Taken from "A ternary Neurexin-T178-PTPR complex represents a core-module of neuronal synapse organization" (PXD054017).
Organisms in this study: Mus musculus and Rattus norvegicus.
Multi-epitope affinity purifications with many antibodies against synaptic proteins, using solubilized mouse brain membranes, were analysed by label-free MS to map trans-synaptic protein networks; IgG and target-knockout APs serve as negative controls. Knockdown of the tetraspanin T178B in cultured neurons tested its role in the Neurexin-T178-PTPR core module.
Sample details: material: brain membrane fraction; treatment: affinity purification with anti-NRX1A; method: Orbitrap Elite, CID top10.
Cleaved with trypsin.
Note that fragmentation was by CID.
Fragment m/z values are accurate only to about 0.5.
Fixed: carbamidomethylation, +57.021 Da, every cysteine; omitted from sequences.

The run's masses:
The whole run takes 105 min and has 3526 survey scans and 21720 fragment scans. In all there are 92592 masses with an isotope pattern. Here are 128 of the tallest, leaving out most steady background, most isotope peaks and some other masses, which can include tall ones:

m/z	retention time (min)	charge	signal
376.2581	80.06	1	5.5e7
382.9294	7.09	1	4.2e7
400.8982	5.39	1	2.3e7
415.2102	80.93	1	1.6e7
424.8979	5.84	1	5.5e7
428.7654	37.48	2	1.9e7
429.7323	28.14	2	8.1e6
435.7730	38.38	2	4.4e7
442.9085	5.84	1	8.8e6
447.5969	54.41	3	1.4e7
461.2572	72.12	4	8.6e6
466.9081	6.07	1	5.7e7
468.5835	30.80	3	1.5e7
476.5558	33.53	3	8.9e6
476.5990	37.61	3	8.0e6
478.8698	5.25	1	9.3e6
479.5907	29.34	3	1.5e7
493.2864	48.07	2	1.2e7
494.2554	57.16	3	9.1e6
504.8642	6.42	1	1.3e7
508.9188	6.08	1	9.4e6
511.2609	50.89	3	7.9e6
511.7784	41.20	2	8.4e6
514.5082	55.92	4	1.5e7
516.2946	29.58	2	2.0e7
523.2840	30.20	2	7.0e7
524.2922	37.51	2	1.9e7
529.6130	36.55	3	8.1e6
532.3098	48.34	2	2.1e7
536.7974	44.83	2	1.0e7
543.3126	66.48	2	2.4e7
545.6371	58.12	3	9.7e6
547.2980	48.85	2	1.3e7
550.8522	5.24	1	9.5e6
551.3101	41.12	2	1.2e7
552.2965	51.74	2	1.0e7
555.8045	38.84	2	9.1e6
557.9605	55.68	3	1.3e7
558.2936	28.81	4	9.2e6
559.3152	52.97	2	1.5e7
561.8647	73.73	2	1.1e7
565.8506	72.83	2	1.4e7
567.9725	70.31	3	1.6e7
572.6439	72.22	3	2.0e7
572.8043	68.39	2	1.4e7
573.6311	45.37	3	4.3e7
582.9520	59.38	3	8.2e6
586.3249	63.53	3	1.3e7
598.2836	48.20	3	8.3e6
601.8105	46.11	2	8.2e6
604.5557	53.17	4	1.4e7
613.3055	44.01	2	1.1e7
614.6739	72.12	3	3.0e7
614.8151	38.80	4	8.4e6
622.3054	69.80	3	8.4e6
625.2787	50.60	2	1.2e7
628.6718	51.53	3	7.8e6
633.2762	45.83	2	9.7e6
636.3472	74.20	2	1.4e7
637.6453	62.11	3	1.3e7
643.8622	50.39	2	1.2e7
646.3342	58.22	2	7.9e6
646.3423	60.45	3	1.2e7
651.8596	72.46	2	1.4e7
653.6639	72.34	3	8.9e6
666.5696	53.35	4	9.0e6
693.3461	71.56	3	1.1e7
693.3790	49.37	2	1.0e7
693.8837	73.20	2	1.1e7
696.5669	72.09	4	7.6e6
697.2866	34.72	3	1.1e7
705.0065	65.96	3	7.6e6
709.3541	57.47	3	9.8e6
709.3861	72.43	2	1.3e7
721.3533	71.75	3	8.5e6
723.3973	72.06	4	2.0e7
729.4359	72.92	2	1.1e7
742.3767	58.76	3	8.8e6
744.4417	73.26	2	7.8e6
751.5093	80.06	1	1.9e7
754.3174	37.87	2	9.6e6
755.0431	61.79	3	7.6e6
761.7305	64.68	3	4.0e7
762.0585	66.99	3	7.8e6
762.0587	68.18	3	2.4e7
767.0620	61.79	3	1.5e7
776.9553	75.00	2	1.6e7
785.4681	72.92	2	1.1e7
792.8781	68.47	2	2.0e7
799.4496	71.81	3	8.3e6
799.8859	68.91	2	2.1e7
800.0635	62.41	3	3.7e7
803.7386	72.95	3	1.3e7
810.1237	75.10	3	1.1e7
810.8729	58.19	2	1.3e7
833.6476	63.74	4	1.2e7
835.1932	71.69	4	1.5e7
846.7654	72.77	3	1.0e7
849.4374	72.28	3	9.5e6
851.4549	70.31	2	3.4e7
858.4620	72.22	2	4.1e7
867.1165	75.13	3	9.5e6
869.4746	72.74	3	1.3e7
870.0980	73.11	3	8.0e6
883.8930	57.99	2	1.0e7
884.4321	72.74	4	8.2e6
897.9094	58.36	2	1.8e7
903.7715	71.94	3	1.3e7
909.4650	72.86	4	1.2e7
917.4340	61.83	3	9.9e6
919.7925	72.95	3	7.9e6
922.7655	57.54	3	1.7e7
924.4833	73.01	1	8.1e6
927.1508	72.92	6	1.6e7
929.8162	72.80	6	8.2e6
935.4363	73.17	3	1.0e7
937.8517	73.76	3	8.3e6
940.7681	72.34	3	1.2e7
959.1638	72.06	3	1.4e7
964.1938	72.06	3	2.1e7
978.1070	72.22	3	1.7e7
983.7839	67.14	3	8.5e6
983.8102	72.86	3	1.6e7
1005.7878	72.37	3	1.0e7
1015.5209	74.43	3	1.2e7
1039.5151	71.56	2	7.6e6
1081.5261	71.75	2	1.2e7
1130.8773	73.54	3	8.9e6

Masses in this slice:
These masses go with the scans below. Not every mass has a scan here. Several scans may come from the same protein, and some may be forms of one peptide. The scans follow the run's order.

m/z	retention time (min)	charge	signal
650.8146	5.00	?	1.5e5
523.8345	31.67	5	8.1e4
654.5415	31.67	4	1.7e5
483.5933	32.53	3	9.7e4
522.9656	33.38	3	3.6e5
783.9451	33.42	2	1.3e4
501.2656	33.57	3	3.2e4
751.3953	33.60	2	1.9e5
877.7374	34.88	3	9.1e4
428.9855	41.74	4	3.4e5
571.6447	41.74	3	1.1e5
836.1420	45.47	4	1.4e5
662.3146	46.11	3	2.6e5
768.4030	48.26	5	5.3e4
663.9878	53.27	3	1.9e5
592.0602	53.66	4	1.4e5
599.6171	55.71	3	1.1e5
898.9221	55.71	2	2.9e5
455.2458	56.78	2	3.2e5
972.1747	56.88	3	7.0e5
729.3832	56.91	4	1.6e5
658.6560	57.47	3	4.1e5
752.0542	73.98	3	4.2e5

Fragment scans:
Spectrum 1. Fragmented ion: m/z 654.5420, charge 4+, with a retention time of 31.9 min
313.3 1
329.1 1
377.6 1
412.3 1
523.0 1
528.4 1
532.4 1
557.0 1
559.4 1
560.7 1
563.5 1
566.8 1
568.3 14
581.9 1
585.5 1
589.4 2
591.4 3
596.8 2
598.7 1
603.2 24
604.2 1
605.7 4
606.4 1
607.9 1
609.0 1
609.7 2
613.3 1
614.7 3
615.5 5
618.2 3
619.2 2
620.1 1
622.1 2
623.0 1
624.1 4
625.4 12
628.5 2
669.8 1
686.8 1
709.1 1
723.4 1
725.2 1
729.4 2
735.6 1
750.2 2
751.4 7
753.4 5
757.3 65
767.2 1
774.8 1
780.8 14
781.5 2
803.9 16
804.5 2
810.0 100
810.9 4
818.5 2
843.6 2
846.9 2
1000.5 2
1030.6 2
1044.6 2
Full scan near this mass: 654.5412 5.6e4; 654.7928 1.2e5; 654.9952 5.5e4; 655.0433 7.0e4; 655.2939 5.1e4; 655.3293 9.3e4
Fragment ions: 753.4 y7 | 591.4 y11²⁺ | 757.3 y21³⁺ | 780.8 y22³⁺ +A | 810.0 y23³⁺ +S | 603.2 b12²⁺ | 803.9 y23-H2O³⁺
Sequences that fit:
  STSAPLTDSEKSDDHGSFPEDHAGK [0.99]
Protein: Rho GTPase-activating protein 32 (Arhgap32, Q811P8)

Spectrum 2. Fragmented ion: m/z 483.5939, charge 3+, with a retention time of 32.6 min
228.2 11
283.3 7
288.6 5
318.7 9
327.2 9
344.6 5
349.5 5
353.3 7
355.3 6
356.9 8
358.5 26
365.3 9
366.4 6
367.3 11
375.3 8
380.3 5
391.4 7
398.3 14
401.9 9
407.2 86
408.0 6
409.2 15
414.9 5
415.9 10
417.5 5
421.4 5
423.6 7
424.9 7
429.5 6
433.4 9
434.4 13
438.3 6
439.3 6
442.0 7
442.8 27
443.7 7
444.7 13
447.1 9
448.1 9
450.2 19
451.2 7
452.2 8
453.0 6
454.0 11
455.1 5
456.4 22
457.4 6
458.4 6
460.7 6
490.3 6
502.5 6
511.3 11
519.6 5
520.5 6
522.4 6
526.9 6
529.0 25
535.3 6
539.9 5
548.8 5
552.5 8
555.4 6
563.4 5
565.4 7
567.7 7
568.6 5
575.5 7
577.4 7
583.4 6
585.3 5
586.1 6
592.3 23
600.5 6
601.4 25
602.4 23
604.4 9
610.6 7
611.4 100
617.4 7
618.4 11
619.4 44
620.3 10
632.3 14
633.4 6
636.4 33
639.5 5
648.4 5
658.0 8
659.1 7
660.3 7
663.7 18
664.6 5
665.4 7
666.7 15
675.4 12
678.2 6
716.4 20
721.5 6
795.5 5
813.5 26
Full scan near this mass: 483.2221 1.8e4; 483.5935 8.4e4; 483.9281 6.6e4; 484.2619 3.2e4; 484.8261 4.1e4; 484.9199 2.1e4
Fragment ions: 619.4 y5 | 716.4 y6 +P | 813.5 y7 +P | 407.2 y7²⁺ | 442.8 y8²⁺ +A | 511.3 y9²⁺ +H | 611.4 y11²⁺ +SL | 675.4 y12²⁺ +Q | 228.2 b2 +VQ | 636.4 b6 | 318.7 b6²⁺ | 367.3 b7²⁺ +P | 415.9 b8²⁺ +P | 620.3 y5+i
Sequences that fit:
  VQSLHAPPPSM[Oxidation]IR [0.99]
Protein: Rho GTPase-activating protein 32 (Arhgap32, Q811P8)

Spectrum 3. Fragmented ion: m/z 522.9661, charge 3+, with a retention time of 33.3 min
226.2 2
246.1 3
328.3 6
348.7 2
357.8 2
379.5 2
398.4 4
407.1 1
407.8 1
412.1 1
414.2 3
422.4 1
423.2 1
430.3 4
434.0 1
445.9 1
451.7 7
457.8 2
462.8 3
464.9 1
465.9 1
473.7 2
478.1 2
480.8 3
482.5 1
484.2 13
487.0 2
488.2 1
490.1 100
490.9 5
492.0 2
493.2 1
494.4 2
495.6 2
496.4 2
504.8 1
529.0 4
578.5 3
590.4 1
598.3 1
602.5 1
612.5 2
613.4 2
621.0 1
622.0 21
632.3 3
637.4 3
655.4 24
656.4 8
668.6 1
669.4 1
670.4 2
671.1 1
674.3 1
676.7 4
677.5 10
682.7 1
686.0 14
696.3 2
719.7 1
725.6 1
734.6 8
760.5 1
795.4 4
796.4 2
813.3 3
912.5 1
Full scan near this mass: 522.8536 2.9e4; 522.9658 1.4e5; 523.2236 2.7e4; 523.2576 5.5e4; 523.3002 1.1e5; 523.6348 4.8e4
Fragment ions: 430.3 y4 | 655.4 y6 +PK | 328.3 y6²⁺ | 529.0 y10²⁺ | 578.5 y11²⁺ +V | 622.0 y12²⁺ +S | 686.0 y13²⁺ +Q | 734.6 y14²⁺ +P | 490.1 y14³⁺ | 813.3 b8 | 637.4 y6-H2O | 484.2 y14-H2O³⁺ | 494.4 b5-NH3 | 795.4 b8-H2O | 398.4 b8-H2O²⁺ | 656.4 y6+i | 796.4 b8-H2O+i
Sequences that fit:
  VPQSVTNSVPKPVSK [0.99]
Protein: Rho GTPase-activating protein 32 (Arhgap32, Q811P8)

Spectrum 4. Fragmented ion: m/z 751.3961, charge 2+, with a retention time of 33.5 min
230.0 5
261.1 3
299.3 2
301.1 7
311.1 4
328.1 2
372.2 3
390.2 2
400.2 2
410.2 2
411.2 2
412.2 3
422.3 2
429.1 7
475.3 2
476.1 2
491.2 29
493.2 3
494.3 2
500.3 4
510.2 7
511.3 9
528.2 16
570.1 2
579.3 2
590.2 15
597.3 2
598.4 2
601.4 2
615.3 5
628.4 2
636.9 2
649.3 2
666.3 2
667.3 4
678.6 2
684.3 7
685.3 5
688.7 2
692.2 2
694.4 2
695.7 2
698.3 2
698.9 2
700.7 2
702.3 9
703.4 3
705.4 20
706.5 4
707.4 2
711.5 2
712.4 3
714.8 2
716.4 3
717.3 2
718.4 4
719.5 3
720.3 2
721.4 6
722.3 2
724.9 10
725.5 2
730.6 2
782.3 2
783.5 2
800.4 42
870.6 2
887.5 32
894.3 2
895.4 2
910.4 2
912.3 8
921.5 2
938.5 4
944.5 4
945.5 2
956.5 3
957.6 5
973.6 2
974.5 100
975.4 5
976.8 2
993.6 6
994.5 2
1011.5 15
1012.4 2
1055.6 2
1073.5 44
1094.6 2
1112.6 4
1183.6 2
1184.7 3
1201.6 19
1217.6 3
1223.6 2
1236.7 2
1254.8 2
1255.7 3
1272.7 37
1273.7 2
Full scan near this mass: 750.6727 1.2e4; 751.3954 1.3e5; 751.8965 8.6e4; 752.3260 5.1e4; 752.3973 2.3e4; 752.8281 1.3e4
Fragment ions: 261.1 y2 +NK | 390.2 y3 +E | 491.2 y4 +T | 590.2 y5 +V | 703.4 y6 +I | 800.4 y7 +P | 887.5 y8 +S | 974.5 y9 +S | 1073.5 y10 +V | 1201.6 y11 +Q | 1272.7 y12 +A | 636.9 y12²⁺ | 230.0 b2 +TQ | 301.1 b3 +A | 429.1 b4 +Q | 528.2 b5 +V | 615.3 b6 +S | 702.3 b7 +S | 912.3 b9 +PI | 1011.5 b10 +V | 1112.6 b11 +T | 956.5 y9-H2O | 1055.6 y10-H2O | 412.2 b4-NH3 | 510.2 b5-H2O | 511.3 b5-NH3 | 597.3 b6-H2O | 684.3 b7-H2O | 894.3 b9-H2O | 993.6 b10-H2O | 1094.6 b11-H2O | 500.3 a5 | 975.4 y9+i | 1012.4 b10+i | 1273.7 y12+i
Sequences that fit:
  TQAQVSSPIVTENK [0.99]
Protein: Rho GTPase-activating protein 32 (Arhgap32, Q811P8)

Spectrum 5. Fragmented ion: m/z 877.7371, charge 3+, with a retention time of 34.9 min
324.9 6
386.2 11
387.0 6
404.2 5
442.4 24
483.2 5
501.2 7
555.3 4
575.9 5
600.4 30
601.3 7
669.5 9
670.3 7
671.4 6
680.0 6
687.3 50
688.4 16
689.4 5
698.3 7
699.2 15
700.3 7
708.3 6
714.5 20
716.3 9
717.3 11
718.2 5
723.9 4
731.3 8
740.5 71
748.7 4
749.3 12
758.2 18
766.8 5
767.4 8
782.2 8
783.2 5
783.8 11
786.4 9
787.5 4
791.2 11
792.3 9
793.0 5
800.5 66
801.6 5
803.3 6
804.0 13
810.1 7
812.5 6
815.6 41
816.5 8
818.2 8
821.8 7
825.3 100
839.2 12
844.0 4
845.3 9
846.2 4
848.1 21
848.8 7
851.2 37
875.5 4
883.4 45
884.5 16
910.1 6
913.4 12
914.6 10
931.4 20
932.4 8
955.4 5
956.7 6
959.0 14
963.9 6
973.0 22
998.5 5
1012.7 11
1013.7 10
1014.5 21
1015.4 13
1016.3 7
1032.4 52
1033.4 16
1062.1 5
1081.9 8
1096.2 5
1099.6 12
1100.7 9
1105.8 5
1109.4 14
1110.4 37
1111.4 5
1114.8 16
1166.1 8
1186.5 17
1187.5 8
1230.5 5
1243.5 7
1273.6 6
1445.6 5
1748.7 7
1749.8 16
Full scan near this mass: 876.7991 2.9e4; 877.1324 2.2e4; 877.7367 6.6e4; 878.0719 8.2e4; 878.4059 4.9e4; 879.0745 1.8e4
Fragment ions: 404.2 y3 +QEK | 600.4 y5 +PV | 687.3 y6 +S | 786.4 y7 +V | 883.4 y8 +P | 442.4 y8²⁺ | 1099.6 y10 +SE | 680.0 y13²⁺ +TAS | 800.5 y16²⁺ +PGS | 851.2 y17²⁺ +T | 959.0 y19²⁺ +SQ | 501.2 b6 | 716.3 b8 +SQ | 803.3 b9 +S | 931.4 b10 +Q | 1032.4 b11 +T | 1273.6 b14 +PGS | 1445.6 b16 +TA | 766.8 b17²⁺ +S | 1748.7 b19 +SE | 973.0 b21²⁺ +PV | 386.2 y3-H2O | 483.2 b6-H2O | 698.3 b8-H2O | 699.2 b8-NH3 | 913.4 b10-H2O | 963.9 b21-H2O²⁺ | 714.5 b16-H2O²⁺ or y14-H2O²⁺ | 1114.8 b24²⁺ or y23-NH3²⁺ | 1186.5 b13 or y11 | 601.3 y5+i | 688.4 y6+i | 700.3 b8-NH3+i | 787.5 y7+i | 884.5 y8+i | 932.4 b10+i | 1033.4 b11+i | 1100.7 y10+i
Sequences that fit:
  DAEAGGSQSQTPGSTASSEPVSPVQEK [0.99]
Protein: Rho GTPase-activating protein 32 (Arhgap32, Q811P8)

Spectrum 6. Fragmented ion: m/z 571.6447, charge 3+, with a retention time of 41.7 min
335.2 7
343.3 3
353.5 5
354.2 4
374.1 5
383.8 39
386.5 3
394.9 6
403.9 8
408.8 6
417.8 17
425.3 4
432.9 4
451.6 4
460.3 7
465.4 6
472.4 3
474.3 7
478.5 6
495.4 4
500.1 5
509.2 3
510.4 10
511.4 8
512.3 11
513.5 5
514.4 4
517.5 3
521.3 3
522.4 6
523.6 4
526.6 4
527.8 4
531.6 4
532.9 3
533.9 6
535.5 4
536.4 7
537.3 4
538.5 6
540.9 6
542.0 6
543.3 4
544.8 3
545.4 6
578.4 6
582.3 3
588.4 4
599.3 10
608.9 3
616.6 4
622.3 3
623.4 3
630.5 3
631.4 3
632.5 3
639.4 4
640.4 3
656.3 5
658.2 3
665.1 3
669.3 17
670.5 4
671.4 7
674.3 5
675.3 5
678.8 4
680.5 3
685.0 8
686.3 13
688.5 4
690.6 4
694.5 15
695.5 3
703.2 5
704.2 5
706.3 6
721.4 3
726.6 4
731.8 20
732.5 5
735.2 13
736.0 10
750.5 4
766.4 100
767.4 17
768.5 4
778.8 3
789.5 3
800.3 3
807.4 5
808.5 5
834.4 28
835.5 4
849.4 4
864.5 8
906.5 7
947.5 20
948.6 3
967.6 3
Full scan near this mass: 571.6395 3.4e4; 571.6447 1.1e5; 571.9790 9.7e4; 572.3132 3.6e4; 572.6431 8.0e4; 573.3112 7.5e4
Fragment ions: 669.3 y5 | 766.4 y6 +P | 383.8 y6²⁺ | 731.8 y12²⁺ | 578.4 b5 | 706.3 b6 +Q | 834.4 b7 +Q | 417.8 b7²⁺ | 947.5 b8 +L | 767.4 y6+i | 835.5 b7+i | 948.6 b8+i
Sequences that fit:
  IHDVIQQLPPPHYR [0.99]
Protein: Rho GTPase-activating protein 32 (Arhgap32, Q811P8)

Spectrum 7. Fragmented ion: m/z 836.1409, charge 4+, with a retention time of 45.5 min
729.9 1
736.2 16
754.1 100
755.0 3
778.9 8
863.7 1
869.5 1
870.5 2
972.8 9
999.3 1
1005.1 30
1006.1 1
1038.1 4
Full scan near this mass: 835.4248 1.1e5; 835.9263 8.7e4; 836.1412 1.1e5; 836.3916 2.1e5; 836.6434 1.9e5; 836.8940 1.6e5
Fragment ions: 972.8 y24³⁺ | 1005.1 y25³⁺ +P | 1038.1 y26³⁺ +V | 754.1 b7 | 736.2 b7-H2O or b13²⁺ | 755.0 b7+i
Sequences that fit:
  TEVPPDDEPAYCPRPVYQYKPYQSSQAR [0.60]
Protein: Rho GTPase-activating protein 32 (Arhgap32, Q811P8), if the peptide is right

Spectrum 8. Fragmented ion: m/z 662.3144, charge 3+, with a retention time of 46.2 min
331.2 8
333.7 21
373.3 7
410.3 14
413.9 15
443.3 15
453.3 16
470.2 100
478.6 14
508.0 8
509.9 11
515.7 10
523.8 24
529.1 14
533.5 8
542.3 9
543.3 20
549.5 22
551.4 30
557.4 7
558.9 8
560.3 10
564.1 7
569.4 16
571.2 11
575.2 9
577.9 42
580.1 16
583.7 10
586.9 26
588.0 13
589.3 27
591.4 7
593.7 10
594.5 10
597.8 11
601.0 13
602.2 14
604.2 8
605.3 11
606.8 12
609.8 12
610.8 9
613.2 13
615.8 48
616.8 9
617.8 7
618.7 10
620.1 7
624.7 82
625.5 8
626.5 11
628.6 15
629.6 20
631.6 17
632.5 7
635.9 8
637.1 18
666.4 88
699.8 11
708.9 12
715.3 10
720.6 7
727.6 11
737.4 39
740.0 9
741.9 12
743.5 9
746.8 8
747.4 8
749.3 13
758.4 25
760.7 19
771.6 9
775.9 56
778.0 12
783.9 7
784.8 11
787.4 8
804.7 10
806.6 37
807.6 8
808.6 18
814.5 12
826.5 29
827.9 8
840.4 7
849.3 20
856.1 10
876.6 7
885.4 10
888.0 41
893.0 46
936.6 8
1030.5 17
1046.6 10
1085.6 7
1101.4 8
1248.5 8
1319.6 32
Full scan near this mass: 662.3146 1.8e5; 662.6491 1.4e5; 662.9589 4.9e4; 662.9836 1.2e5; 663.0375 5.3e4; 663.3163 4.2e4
Fragment ions: 373.3 y3 +PTR | 470.2 y4 +P | 569.4 y5 +V | 666.4 y6 +P | 333.7 y6²⁺ | 737.4 y7 +A | 808.6 y8 +A | 586.9 y11²⁺ +CGF | 727.6 y14²⁺ +GHS | 775.9 y15²⁺ +P | 849.3 y16²⁺ +F | 893.0 y17²⁺ +S | 1030.5 b10 | 515.7 b10²⁺ | 1248.5 b12 +FA | 624.7 b12²⁺ | 1319.6 b13 +A | 708.9 b14²⁺ +P | 758.4 b15²⁺ +V | 806.6 b16²⁺ +P | 453.3 y4-NH3 | 577.9 y11-H2O²⁺ | 840.4 y16-H2O²⁺ | 615.8 b12-H2O²⁺ | 749.3 b15-H2O²⁺ | 589.3 b6 or b11²⁺
Sequences that fit:
  AESFPGHSCGFAAPVPPTR [0.99]
Protein: Rho GTPase-activating protein 32 (Arhgap32, Q811P8)

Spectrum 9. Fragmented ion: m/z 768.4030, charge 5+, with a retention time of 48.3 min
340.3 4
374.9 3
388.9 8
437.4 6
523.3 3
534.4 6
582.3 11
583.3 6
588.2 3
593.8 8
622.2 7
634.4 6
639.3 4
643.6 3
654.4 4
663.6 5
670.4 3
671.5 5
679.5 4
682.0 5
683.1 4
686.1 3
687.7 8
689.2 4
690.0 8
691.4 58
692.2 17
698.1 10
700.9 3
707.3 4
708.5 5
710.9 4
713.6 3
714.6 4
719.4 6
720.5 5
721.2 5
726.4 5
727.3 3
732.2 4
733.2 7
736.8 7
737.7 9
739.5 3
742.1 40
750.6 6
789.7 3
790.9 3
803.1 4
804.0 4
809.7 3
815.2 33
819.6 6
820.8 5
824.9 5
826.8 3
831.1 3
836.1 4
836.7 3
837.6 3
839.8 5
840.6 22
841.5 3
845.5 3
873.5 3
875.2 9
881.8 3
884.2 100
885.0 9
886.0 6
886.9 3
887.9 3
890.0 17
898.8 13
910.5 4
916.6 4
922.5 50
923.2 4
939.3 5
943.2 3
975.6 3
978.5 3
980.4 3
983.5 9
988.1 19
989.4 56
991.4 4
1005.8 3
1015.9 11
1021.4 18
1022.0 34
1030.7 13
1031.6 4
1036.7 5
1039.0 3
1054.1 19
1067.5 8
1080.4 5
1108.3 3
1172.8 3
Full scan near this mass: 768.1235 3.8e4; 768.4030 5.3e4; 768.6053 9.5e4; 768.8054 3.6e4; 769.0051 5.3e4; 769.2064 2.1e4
Fragment ions: 1067.5 y10 | 840.6 y16²⁺ | 890.0 y17²⁺ +V | 988.1 y19²⁺ +PV | 691.4 y20³⁺ +P | 989.4 y28³⁺ | 1054.1 y30³⁺ +PP | 679.5 b6 | 388.9 b7²⁺ +P | 873.5 b8 +P | 884.2 b16²⁺ | 1030.7 b19²⁺ +PPV | 687.7 b19³⁺ | 815.2 b23³⁺ | 582.3 b5 or y5-H2O
Sequences that fit:
  TNRPLPPPPSQRPAEQPPVVGQVQEAPSIGLNN[Deamidated]SHK [0.50]
  TNRPLPPPPSQRPAEQPPVVGQVQEAPSIGLN[Deamidated]NSHK [0.40]
The peaks do not settle the modification site.
Protein: Rho GTPase-activating protein 32 (Arhgap32, Q811P8)

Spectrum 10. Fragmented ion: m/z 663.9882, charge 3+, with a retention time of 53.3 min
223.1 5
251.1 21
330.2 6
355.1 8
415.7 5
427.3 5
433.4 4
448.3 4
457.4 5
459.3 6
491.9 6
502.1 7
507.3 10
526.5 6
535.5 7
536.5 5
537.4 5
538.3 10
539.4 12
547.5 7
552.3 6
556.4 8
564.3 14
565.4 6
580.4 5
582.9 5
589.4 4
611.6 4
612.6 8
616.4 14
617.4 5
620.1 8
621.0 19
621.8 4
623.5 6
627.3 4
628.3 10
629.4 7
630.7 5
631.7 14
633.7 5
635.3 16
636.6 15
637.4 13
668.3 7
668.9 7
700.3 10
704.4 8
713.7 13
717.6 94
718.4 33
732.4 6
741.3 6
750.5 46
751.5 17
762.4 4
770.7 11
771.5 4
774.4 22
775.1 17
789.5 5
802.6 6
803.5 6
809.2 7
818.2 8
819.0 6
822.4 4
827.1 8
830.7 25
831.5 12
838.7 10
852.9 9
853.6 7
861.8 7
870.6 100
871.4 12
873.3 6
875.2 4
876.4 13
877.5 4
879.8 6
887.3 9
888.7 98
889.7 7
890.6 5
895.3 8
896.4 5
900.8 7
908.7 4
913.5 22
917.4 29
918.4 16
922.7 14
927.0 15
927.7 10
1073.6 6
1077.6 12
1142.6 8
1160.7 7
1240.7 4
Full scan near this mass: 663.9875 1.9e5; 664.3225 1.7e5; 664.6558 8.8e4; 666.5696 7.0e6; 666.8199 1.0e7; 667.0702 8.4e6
Fragment ions: 355.1 y3 +HAK | 616.4 y5 +NM[Oxidation] | 717.6 y6 +T | 830.7 y7 +I | 917.4 y8 +S | 459.3 y8²⁺ | 1077.6 y9 +C | 539.4 y9²⁺ | 1240.7 y10 +Y | 621.0 y10²⁺ | 770.7 y13²⁺ +LAD | 827.1 y14²⁺ +L | 870.6 y15²⁺ +S | 927.0 y16²⁺ +L | 251.1 b2 +HL | 564.3 b5 +SLL | 635.3 b6 +A | 750.5 b7 +D | 913.5 b8 +Y | 457.4 b8²⁺ | 1073.6 b9 +C | 1160.7 b10 +S | 887.3 b15²⁺ | 922.7 b16²⁺ +A | 700.3 y6-NH3 | 433.4 b4-H2O | 732.4 b7-H2O | 223.1 a2 | 565.4 b5+i | 751.5 b7+i | 831.5 y7+i | 918.4 y8+i
Sequences that fit:
  HLSLLADYCSITNM[Oxidation]HAK [0.99]
Protein: Rho GTPase-activating protein 32 (Arhgap32, Q811P8)

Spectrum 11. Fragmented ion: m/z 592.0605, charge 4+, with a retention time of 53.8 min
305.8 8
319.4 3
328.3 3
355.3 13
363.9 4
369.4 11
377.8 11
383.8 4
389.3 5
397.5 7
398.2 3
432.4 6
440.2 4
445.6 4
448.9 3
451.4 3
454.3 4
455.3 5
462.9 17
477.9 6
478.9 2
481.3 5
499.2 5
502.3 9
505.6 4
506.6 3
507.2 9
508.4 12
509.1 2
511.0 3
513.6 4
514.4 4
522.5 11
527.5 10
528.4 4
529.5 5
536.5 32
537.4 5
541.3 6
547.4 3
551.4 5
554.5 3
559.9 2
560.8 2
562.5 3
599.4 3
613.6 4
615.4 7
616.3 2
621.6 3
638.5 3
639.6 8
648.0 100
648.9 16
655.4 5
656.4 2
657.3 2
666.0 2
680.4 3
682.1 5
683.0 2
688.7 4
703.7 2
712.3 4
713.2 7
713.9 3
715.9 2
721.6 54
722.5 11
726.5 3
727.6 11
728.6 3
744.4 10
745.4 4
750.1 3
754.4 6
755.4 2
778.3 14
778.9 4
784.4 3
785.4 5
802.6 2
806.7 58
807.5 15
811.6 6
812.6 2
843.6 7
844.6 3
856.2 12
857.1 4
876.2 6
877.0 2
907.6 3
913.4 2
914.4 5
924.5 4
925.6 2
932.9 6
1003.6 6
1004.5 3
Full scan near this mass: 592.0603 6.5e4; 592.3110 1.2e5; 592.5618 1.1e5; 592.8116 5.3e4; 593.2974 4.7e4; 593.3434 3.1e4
Fragment ions: 389.3 y3 +NQK | 502.3 y4 +I | 615.4 y5 +L | 744.4 y6 +E | 843.6 y7 +V | 1003.6 y8 +C | 648.0 y11²⁺ +PGH | 721.6 y12²⁺ +F | 778.3 y13²⁺ +L | 806.7 y14²⁺ +G | 856.2 y15²⁺ +V | 727.6 y19³⁺ | 655.4 b6 | 754.4 b7 +V | 377.8 b7²⁺ | 924.5 b9 +GL | 462.9 b9²⁺ | 536.5 b10²⁺ +F | 508.4 b14³⁺ | 527.5 b5 or b10-H2O²⁺ | 616.3 y5+i | 656.4 b6+i | 745.4 y6+i | 755.4 b7+i | 844.6 y7+i | 925.6 b9+i | 1004.5 y8+i
Sequences that fit:
  GKHGFQVGLFPGHCVELINQK [0.99]
Protein: Rho GTPase-activating protein 32 (Arhgap32, Q811P8)

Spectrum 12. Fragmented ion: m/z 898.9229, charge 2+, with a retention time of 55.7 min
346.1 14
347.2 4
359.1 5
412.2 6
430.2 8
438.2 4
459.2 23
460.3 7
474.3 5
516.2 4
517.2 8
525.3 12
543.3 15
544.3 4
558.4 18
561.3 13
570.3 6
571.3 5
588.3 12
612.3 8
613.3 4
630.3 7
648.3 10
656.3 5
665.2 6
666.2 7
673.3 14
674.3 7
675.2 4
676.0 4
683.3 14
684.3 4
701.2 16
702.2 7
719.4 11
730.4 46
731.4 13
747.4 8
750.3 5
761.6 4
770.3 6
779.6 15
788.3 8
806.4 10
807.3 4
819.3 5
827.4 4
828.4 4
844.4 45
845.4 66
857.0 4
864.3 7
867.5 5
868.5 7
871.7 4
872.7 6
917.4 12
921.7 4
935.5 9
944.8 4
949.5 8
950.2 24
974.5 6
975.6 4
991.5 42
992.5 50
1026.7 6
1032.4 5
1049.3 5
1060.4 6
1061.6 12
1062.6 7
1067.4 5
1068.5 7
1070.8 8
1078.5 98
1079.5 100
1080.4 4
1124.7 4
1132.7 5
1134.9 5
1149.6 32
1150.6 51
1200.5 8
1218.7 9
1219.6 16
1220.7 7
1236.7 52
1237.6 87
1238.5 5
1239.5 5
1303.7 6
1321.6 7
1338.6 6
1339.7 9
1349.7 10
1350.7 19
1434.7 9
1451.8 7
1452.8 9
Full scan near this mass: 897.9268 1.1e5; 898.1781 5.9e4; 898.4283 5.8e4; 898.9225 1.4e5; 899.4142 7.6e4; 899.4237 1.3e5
Fragment ions: 346.1 y3 +GNR | 459.2 y4 +L | 558.4 y5 +V | 673.3 y6 +D | 730.4 y7 +G | 844.4 y8 +N | 991.5 y9 +F | 1078.5 y10 +S | 1149.6 y11 +A | 1236.7 y12 +S | 1349.7 y13 +L | 561.3 b6 | 648.3 b7 +S | 719.4 b8 +A | 806.4 b9 +S | 1067.4 b11 +FN | 1239.5 b13 +GD | 1338.6 b14 +V | 1451.8 b15 +L | 656.3 y6-NH3 | 827.4 y8-NH3 | 974.5 y9-NH3 | 1060.4 y10-H2O | 1219.6 y12-NH3 | 359.1 b4-H2O | 430.2 b5-H2O | 543.3 b6-H2O | 630.3 b7-H2O | 701.2 b8-H2O | 788.3 b9-H2O | 935.5 b10-H2O | 1321.6 b14-NH3 | 1434.7 b15-NH3 | 460.3 y4+i | 674.3 y6+i | 702.2 b8-H2O+i | 731.4 y7+i | 807.3 b9+i | 975.6 y9-NH3+i | 1220.7 y12-NH3+i
Sequences that fit:
  SSSDALSASFNGDVLGNR [0.99]
Protein: Rho GTPase-activating protein 32 (Arhgap32, Q811P8)

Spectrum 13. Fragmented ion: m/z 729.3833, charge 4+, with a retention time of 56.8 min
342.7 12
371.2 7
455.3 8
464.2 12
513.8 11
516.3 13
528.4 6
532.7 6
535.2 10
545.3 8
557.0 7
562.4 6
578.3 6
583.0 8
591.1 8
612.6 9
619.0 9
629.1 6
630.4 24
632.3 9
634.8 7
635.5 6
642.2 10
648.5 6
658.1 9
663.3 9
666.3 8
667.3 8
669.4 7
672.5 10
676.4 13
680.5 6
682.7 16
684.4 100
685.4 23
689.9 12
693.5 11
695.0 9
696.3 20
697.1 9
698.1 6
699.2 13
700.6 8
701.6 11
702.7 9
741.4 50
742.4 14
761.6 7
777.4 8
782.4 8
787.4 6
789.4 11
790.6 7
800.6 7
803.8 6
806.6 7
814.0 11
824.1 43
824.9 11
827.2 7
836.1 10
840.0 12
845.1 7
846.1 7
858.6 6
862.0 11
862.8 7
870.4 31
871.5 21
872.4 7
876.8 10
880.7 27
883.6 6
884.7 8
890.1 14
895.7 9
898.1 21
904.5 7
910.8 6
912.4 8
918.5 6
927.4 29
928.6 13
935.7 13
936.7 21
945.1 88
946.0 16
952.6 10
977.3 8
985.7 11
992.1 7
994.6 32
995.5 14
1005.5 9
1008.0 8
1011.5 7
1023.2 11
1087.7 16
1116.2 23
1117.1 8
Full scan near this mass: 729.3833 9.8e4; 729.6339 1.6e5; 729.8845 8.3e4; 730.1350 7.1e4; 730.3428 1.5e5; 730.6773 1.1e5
Fragment ions: 516.3 y5 | 684.4 y7 +PA | 741.4 y8 +G | 371.2 y8²⁺ | 870.4 y9 +E | 927.4 y10 +G | 464.2 y10²⁺ | 513.8 y11²⁺ +V | 578.3 y12²⁺ +E | 634.8 y13²⁺ +I | 952.6 y18²⁺ | 528.4 b5 | 1011.5 b10 | 824.1 b15²⁺ | 880.7 b16²⁺ +I | 945.1 b17²⁺ +E | 994.6 b18²⁺ +V | 1023.2 b19²⁺ +G | 1087.7 b20²⁺ +E | 1116.2 b21²⁺ +G | 666.3 y7-H2O | 782.4 b8-NH3 | 985.7 b18-H2O²⁺ | 685.4 y7+i | 871.5 y9+i | 928.6 y10+i
Sequences that fit:
  TQAQVSSPIVTENKYIEVGEGPAALQGK [0.99]
Protein: Rho GTPase-activating protein 32 (Arhgap32, Q811P8)

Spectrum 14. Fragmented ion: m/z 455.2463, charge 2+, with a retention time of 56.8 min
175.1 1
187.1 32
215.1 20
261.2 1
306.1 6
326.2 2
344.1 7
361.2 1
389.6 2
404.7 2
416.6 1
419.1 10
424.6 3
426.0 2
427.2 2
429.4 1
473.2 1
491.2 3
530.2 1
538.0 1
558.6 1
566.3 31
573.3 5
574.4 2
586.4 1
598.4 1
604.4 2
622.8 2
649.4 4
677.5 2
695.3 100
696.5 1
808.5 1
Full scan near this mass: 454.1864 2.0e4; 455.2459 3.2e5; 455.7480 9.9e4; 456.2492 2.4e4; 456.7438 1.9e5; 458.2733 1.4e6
Fragment ions: 175.1 y1 +R | 306.1 y2 +M | 419.1 y3 +L | 566.3 y4 +F | 695.3 y5 +E | 404.7 y6²⁺ +L | 215.1 b2 +TL | 344.1 b3 +E | 491.2 b4 +F | 187.1 a2 | 696.5 y5+i
Sequences that fit:
  TLEFLMR [0.99]
Protein: Rho GTPase-activating protein 32 (Arhgap32, Q811P8) (or a close relative)

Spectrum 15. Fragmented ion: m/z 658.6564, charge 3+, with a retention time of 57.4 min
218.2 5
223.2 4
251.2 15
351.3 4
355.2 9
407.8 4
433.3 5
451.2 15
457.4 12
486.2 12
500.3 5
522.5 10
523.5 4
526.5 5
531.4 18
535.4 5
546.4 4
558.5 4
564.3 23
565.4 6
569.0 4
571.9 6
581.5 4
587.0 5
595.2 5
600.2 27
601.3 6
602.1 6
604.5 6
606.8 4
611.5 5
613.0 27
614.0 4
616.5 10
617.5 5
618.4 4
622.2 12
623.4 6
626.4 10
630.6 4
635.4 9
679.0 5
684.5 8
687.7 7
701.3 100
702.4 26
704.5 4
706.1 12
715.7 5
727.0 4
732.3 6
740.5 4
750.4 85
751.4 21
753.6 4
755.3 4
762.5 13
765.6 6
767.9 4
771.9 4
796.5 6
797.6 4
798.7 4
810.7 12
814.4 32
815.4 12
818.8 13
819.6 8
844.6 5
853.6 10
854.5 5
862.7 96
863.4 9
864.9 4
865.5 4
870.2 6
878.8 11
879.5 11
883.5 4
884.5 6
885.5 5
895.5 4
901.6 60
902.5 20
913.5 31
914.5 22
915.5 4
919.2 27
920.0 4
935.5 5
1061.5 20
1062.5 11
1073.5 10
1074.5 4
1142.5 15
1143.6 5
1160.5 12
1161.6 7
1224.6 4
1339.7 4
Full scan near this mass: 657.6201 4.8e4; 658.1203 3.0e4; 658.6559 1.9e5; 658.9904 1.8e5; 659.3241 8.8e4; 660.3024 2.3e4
Against scan 10, the neutral mass is about 16.00 Da lighter. The peaks in common include scan 10's b5, b6, b7, b8, b8²⁺, b9, b10 and y3. Shifted by that mass, divided by the ion's charge: that scan's b15²⁺ to 878.8, y5 to 600.2, y6 to 701.3, y7 to 814.4, y8 to 901.6.
Fragment ions: 218.2 y2 +AK | 355.2 y3 +H | 486.2 y4 +M | 600.2 y5 +N | 701.3 y6 +T | 814.4 y7 +I | 901.6 y8 +S | 1061.5 y9 +C | 531.4 y9²⁺ | 1224.6 y10 +Y | 613.0 y10²⁺ | 1339.7 y11 +D | 706.1 y12²⁺ +A | 762.5 y13²⁺ +L | 818.8 y14²⁺ +L | 862.7 y15²⁺ +S | 919.2 y16²⁺ +L | 251.2 b2 +HL | 564.3 b5 +SLL | 635.4 b6 +A | 750.4 b7 +D | 913.5 b8 +Y | 457.4 b8²⁺ | 1073.5 b9 +C | 1160.5 b10 +S | 810.7 b14²⁺ | 878.8 b15²⁺ +H | 796.5 y7-H2O | 883.5 y8-H2O | 522.5 y9-H2O²⁺ | 853.6 y15-H2O²⁺ | 433.3 b4-H2O | 1142.5 b10-H2O | 223.2 a2 | 451.2 b4 or y8²⁺ | 565.4 b5+i | 601.3 y5+i | 702.4 y6+i | 751.4 b7+i | 797.6 y7-H2O+i | 815.4 y7+i | 902.5 y8+i | 1062.5 y9+i | 1074.5 b9+i | 1143.6 b10-H2O+i | 1161.6 b10+i
Sequences that fit:
  HLSLLADYCSITNMHAK [0.99]
Protein: Rho GTPase-activating protein 32 (Arhgap32, Q811P8)

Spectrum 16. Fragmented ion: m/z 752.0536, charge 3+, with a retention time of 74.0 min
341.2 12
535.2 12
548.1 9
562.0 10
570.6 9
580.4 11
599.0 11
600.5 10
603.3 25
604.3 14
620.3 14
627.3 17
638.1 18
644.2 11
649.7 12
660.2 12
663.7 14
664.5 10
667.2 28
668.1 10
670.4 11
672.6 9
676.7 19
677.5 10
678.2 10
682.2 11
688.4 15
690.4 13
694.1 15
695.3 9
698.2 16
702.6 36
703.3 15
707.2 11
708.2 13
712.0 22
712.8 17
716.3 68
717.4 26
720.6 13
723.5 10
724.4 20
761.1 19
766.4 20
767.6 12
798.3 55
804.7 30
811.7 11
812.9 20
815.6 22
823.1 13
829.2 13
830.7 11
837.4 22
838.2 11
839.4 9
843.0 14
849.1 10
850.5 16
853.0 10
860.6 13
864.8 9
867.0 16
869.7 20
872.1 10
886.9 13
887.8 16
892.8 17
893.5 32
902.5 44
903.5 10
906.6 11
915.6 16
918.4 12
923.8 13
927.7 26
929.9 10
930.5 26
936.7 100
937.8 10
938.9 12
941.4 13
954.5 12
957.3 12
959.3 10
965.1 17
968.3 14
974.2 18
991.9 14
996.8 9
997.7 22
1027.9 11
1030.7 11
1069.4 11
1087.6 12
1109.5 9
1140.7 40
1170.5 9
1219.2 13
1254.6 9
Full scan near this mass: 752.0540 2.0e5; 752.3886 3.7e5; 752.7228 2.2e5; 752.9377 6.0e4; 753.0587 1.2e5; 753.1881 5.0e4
Fragment ions: 341.2 y3 +PPK | 603.3 y5 +DM[Oxidation] | 716.3 y6 +I | 815.6 y7 +V | 902.5 y8 +S | 644.2 y12²⁺ | 1140.7 b11 | 720.6 b14²⁺ +IVS | 627.3 b6 or b12²⁺ | 717.4 y6+i | 903.5 y8+i
Sequences that fit:
  APDELTLEVGDIVSVIDM[Oxidation]PPK [0.99]
Protein: Rho GTPase-activating protein 32 (Arhgap32, Q811P8)

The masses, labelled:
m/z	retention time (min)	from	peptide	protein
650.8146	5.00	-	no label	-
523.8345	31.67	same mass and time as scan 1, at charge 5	STSAPLTDSEKSDDHGSFPEDHAGK	Arhgap32
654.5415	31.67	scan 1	STSAPLTDSEKSDDHGSFPEDHAGK	Arhgap32
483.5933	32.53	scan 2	VQSLHAPPPSM[Oxidation]IR	Arhgap32
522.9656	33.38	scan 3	VPQSVTNSVPKPVSK	Arhgap32
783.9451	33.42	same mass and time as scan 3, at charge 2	VPQSVTNSVPKPVSK	Arhgap32
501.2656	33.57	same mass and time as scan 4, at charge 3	TQAQVSSPIVTENK	Arhgap32
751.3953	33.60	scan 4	TQAQVSSPIVTENK	Arhgap32
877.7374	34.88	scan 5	DAEAGGSQSQTPGSTASSEPVSPVQEK	Arhgap32
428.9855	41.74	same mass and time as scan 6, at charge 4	IHDVIQQLPPPHYR	Arhgap32
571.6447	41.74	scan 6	IHDVIQQLPPPHYR	Arhgap32
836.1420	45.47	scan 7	TEVPPDDEPAYCPRPVYQYKPYQSSQAR (uncertain)	Arhgap32, if the peptide is right
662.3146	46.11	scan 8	AESFPGHSCGFAAPVPPTR	Arhgap32
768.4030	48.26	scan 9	TNRPLPPPPSQRPAEQPPVVGQVQEAPSIGLNN[Deamidated]SHK (site uncertain)	Arhgap32
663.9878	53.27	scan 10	HLSLLADYCSITNM[Oxidation]HAK	Arhgap32
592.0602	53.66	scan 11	GKHGFQVGLFPGHCVELINQK	Arhgap32
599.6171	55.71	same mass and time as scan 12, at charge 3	SSSDALSASFNGDVLGNR	Arhgap32
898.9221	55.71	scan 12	SSSDALSASFNGDVLGNR	Arhgap32
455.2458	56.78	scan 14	TLEFLMR	Arhgap32 (or a close relative)
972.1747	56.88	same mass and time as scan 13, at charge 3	TQAQVSSPIVTENKYIEVGEGPAALQGK	Arhgap32
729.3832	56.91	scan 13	TQAQVSSPIVTENKYIEVGEGPAALQGK	Arhgap32
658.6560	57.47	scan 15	HLSLLADYCSITNMHAK	Arhgap32
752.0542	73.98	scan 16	APDELTLEVGDIVSVIDM[Oxidation]PPK	Arhgap32

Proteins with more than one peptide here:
- Scans 1, 2, 3, 4, 5, 6, 8, 9, 10, 11, 12, 13, 14, 15 and 16: 14 peptides of Rho GTPase-activating protein 32 (Arhgap32, Q811P8). These scans cover residues 274-294, 302-337, 482-519, 607-634, 730-747, 835-861, 1168-1192, 1306-1341, 1403-1421 and 1586-1598 of its 2089 residues. 1 of the peptides could also come from a close relative. Scan 7 may belong here too.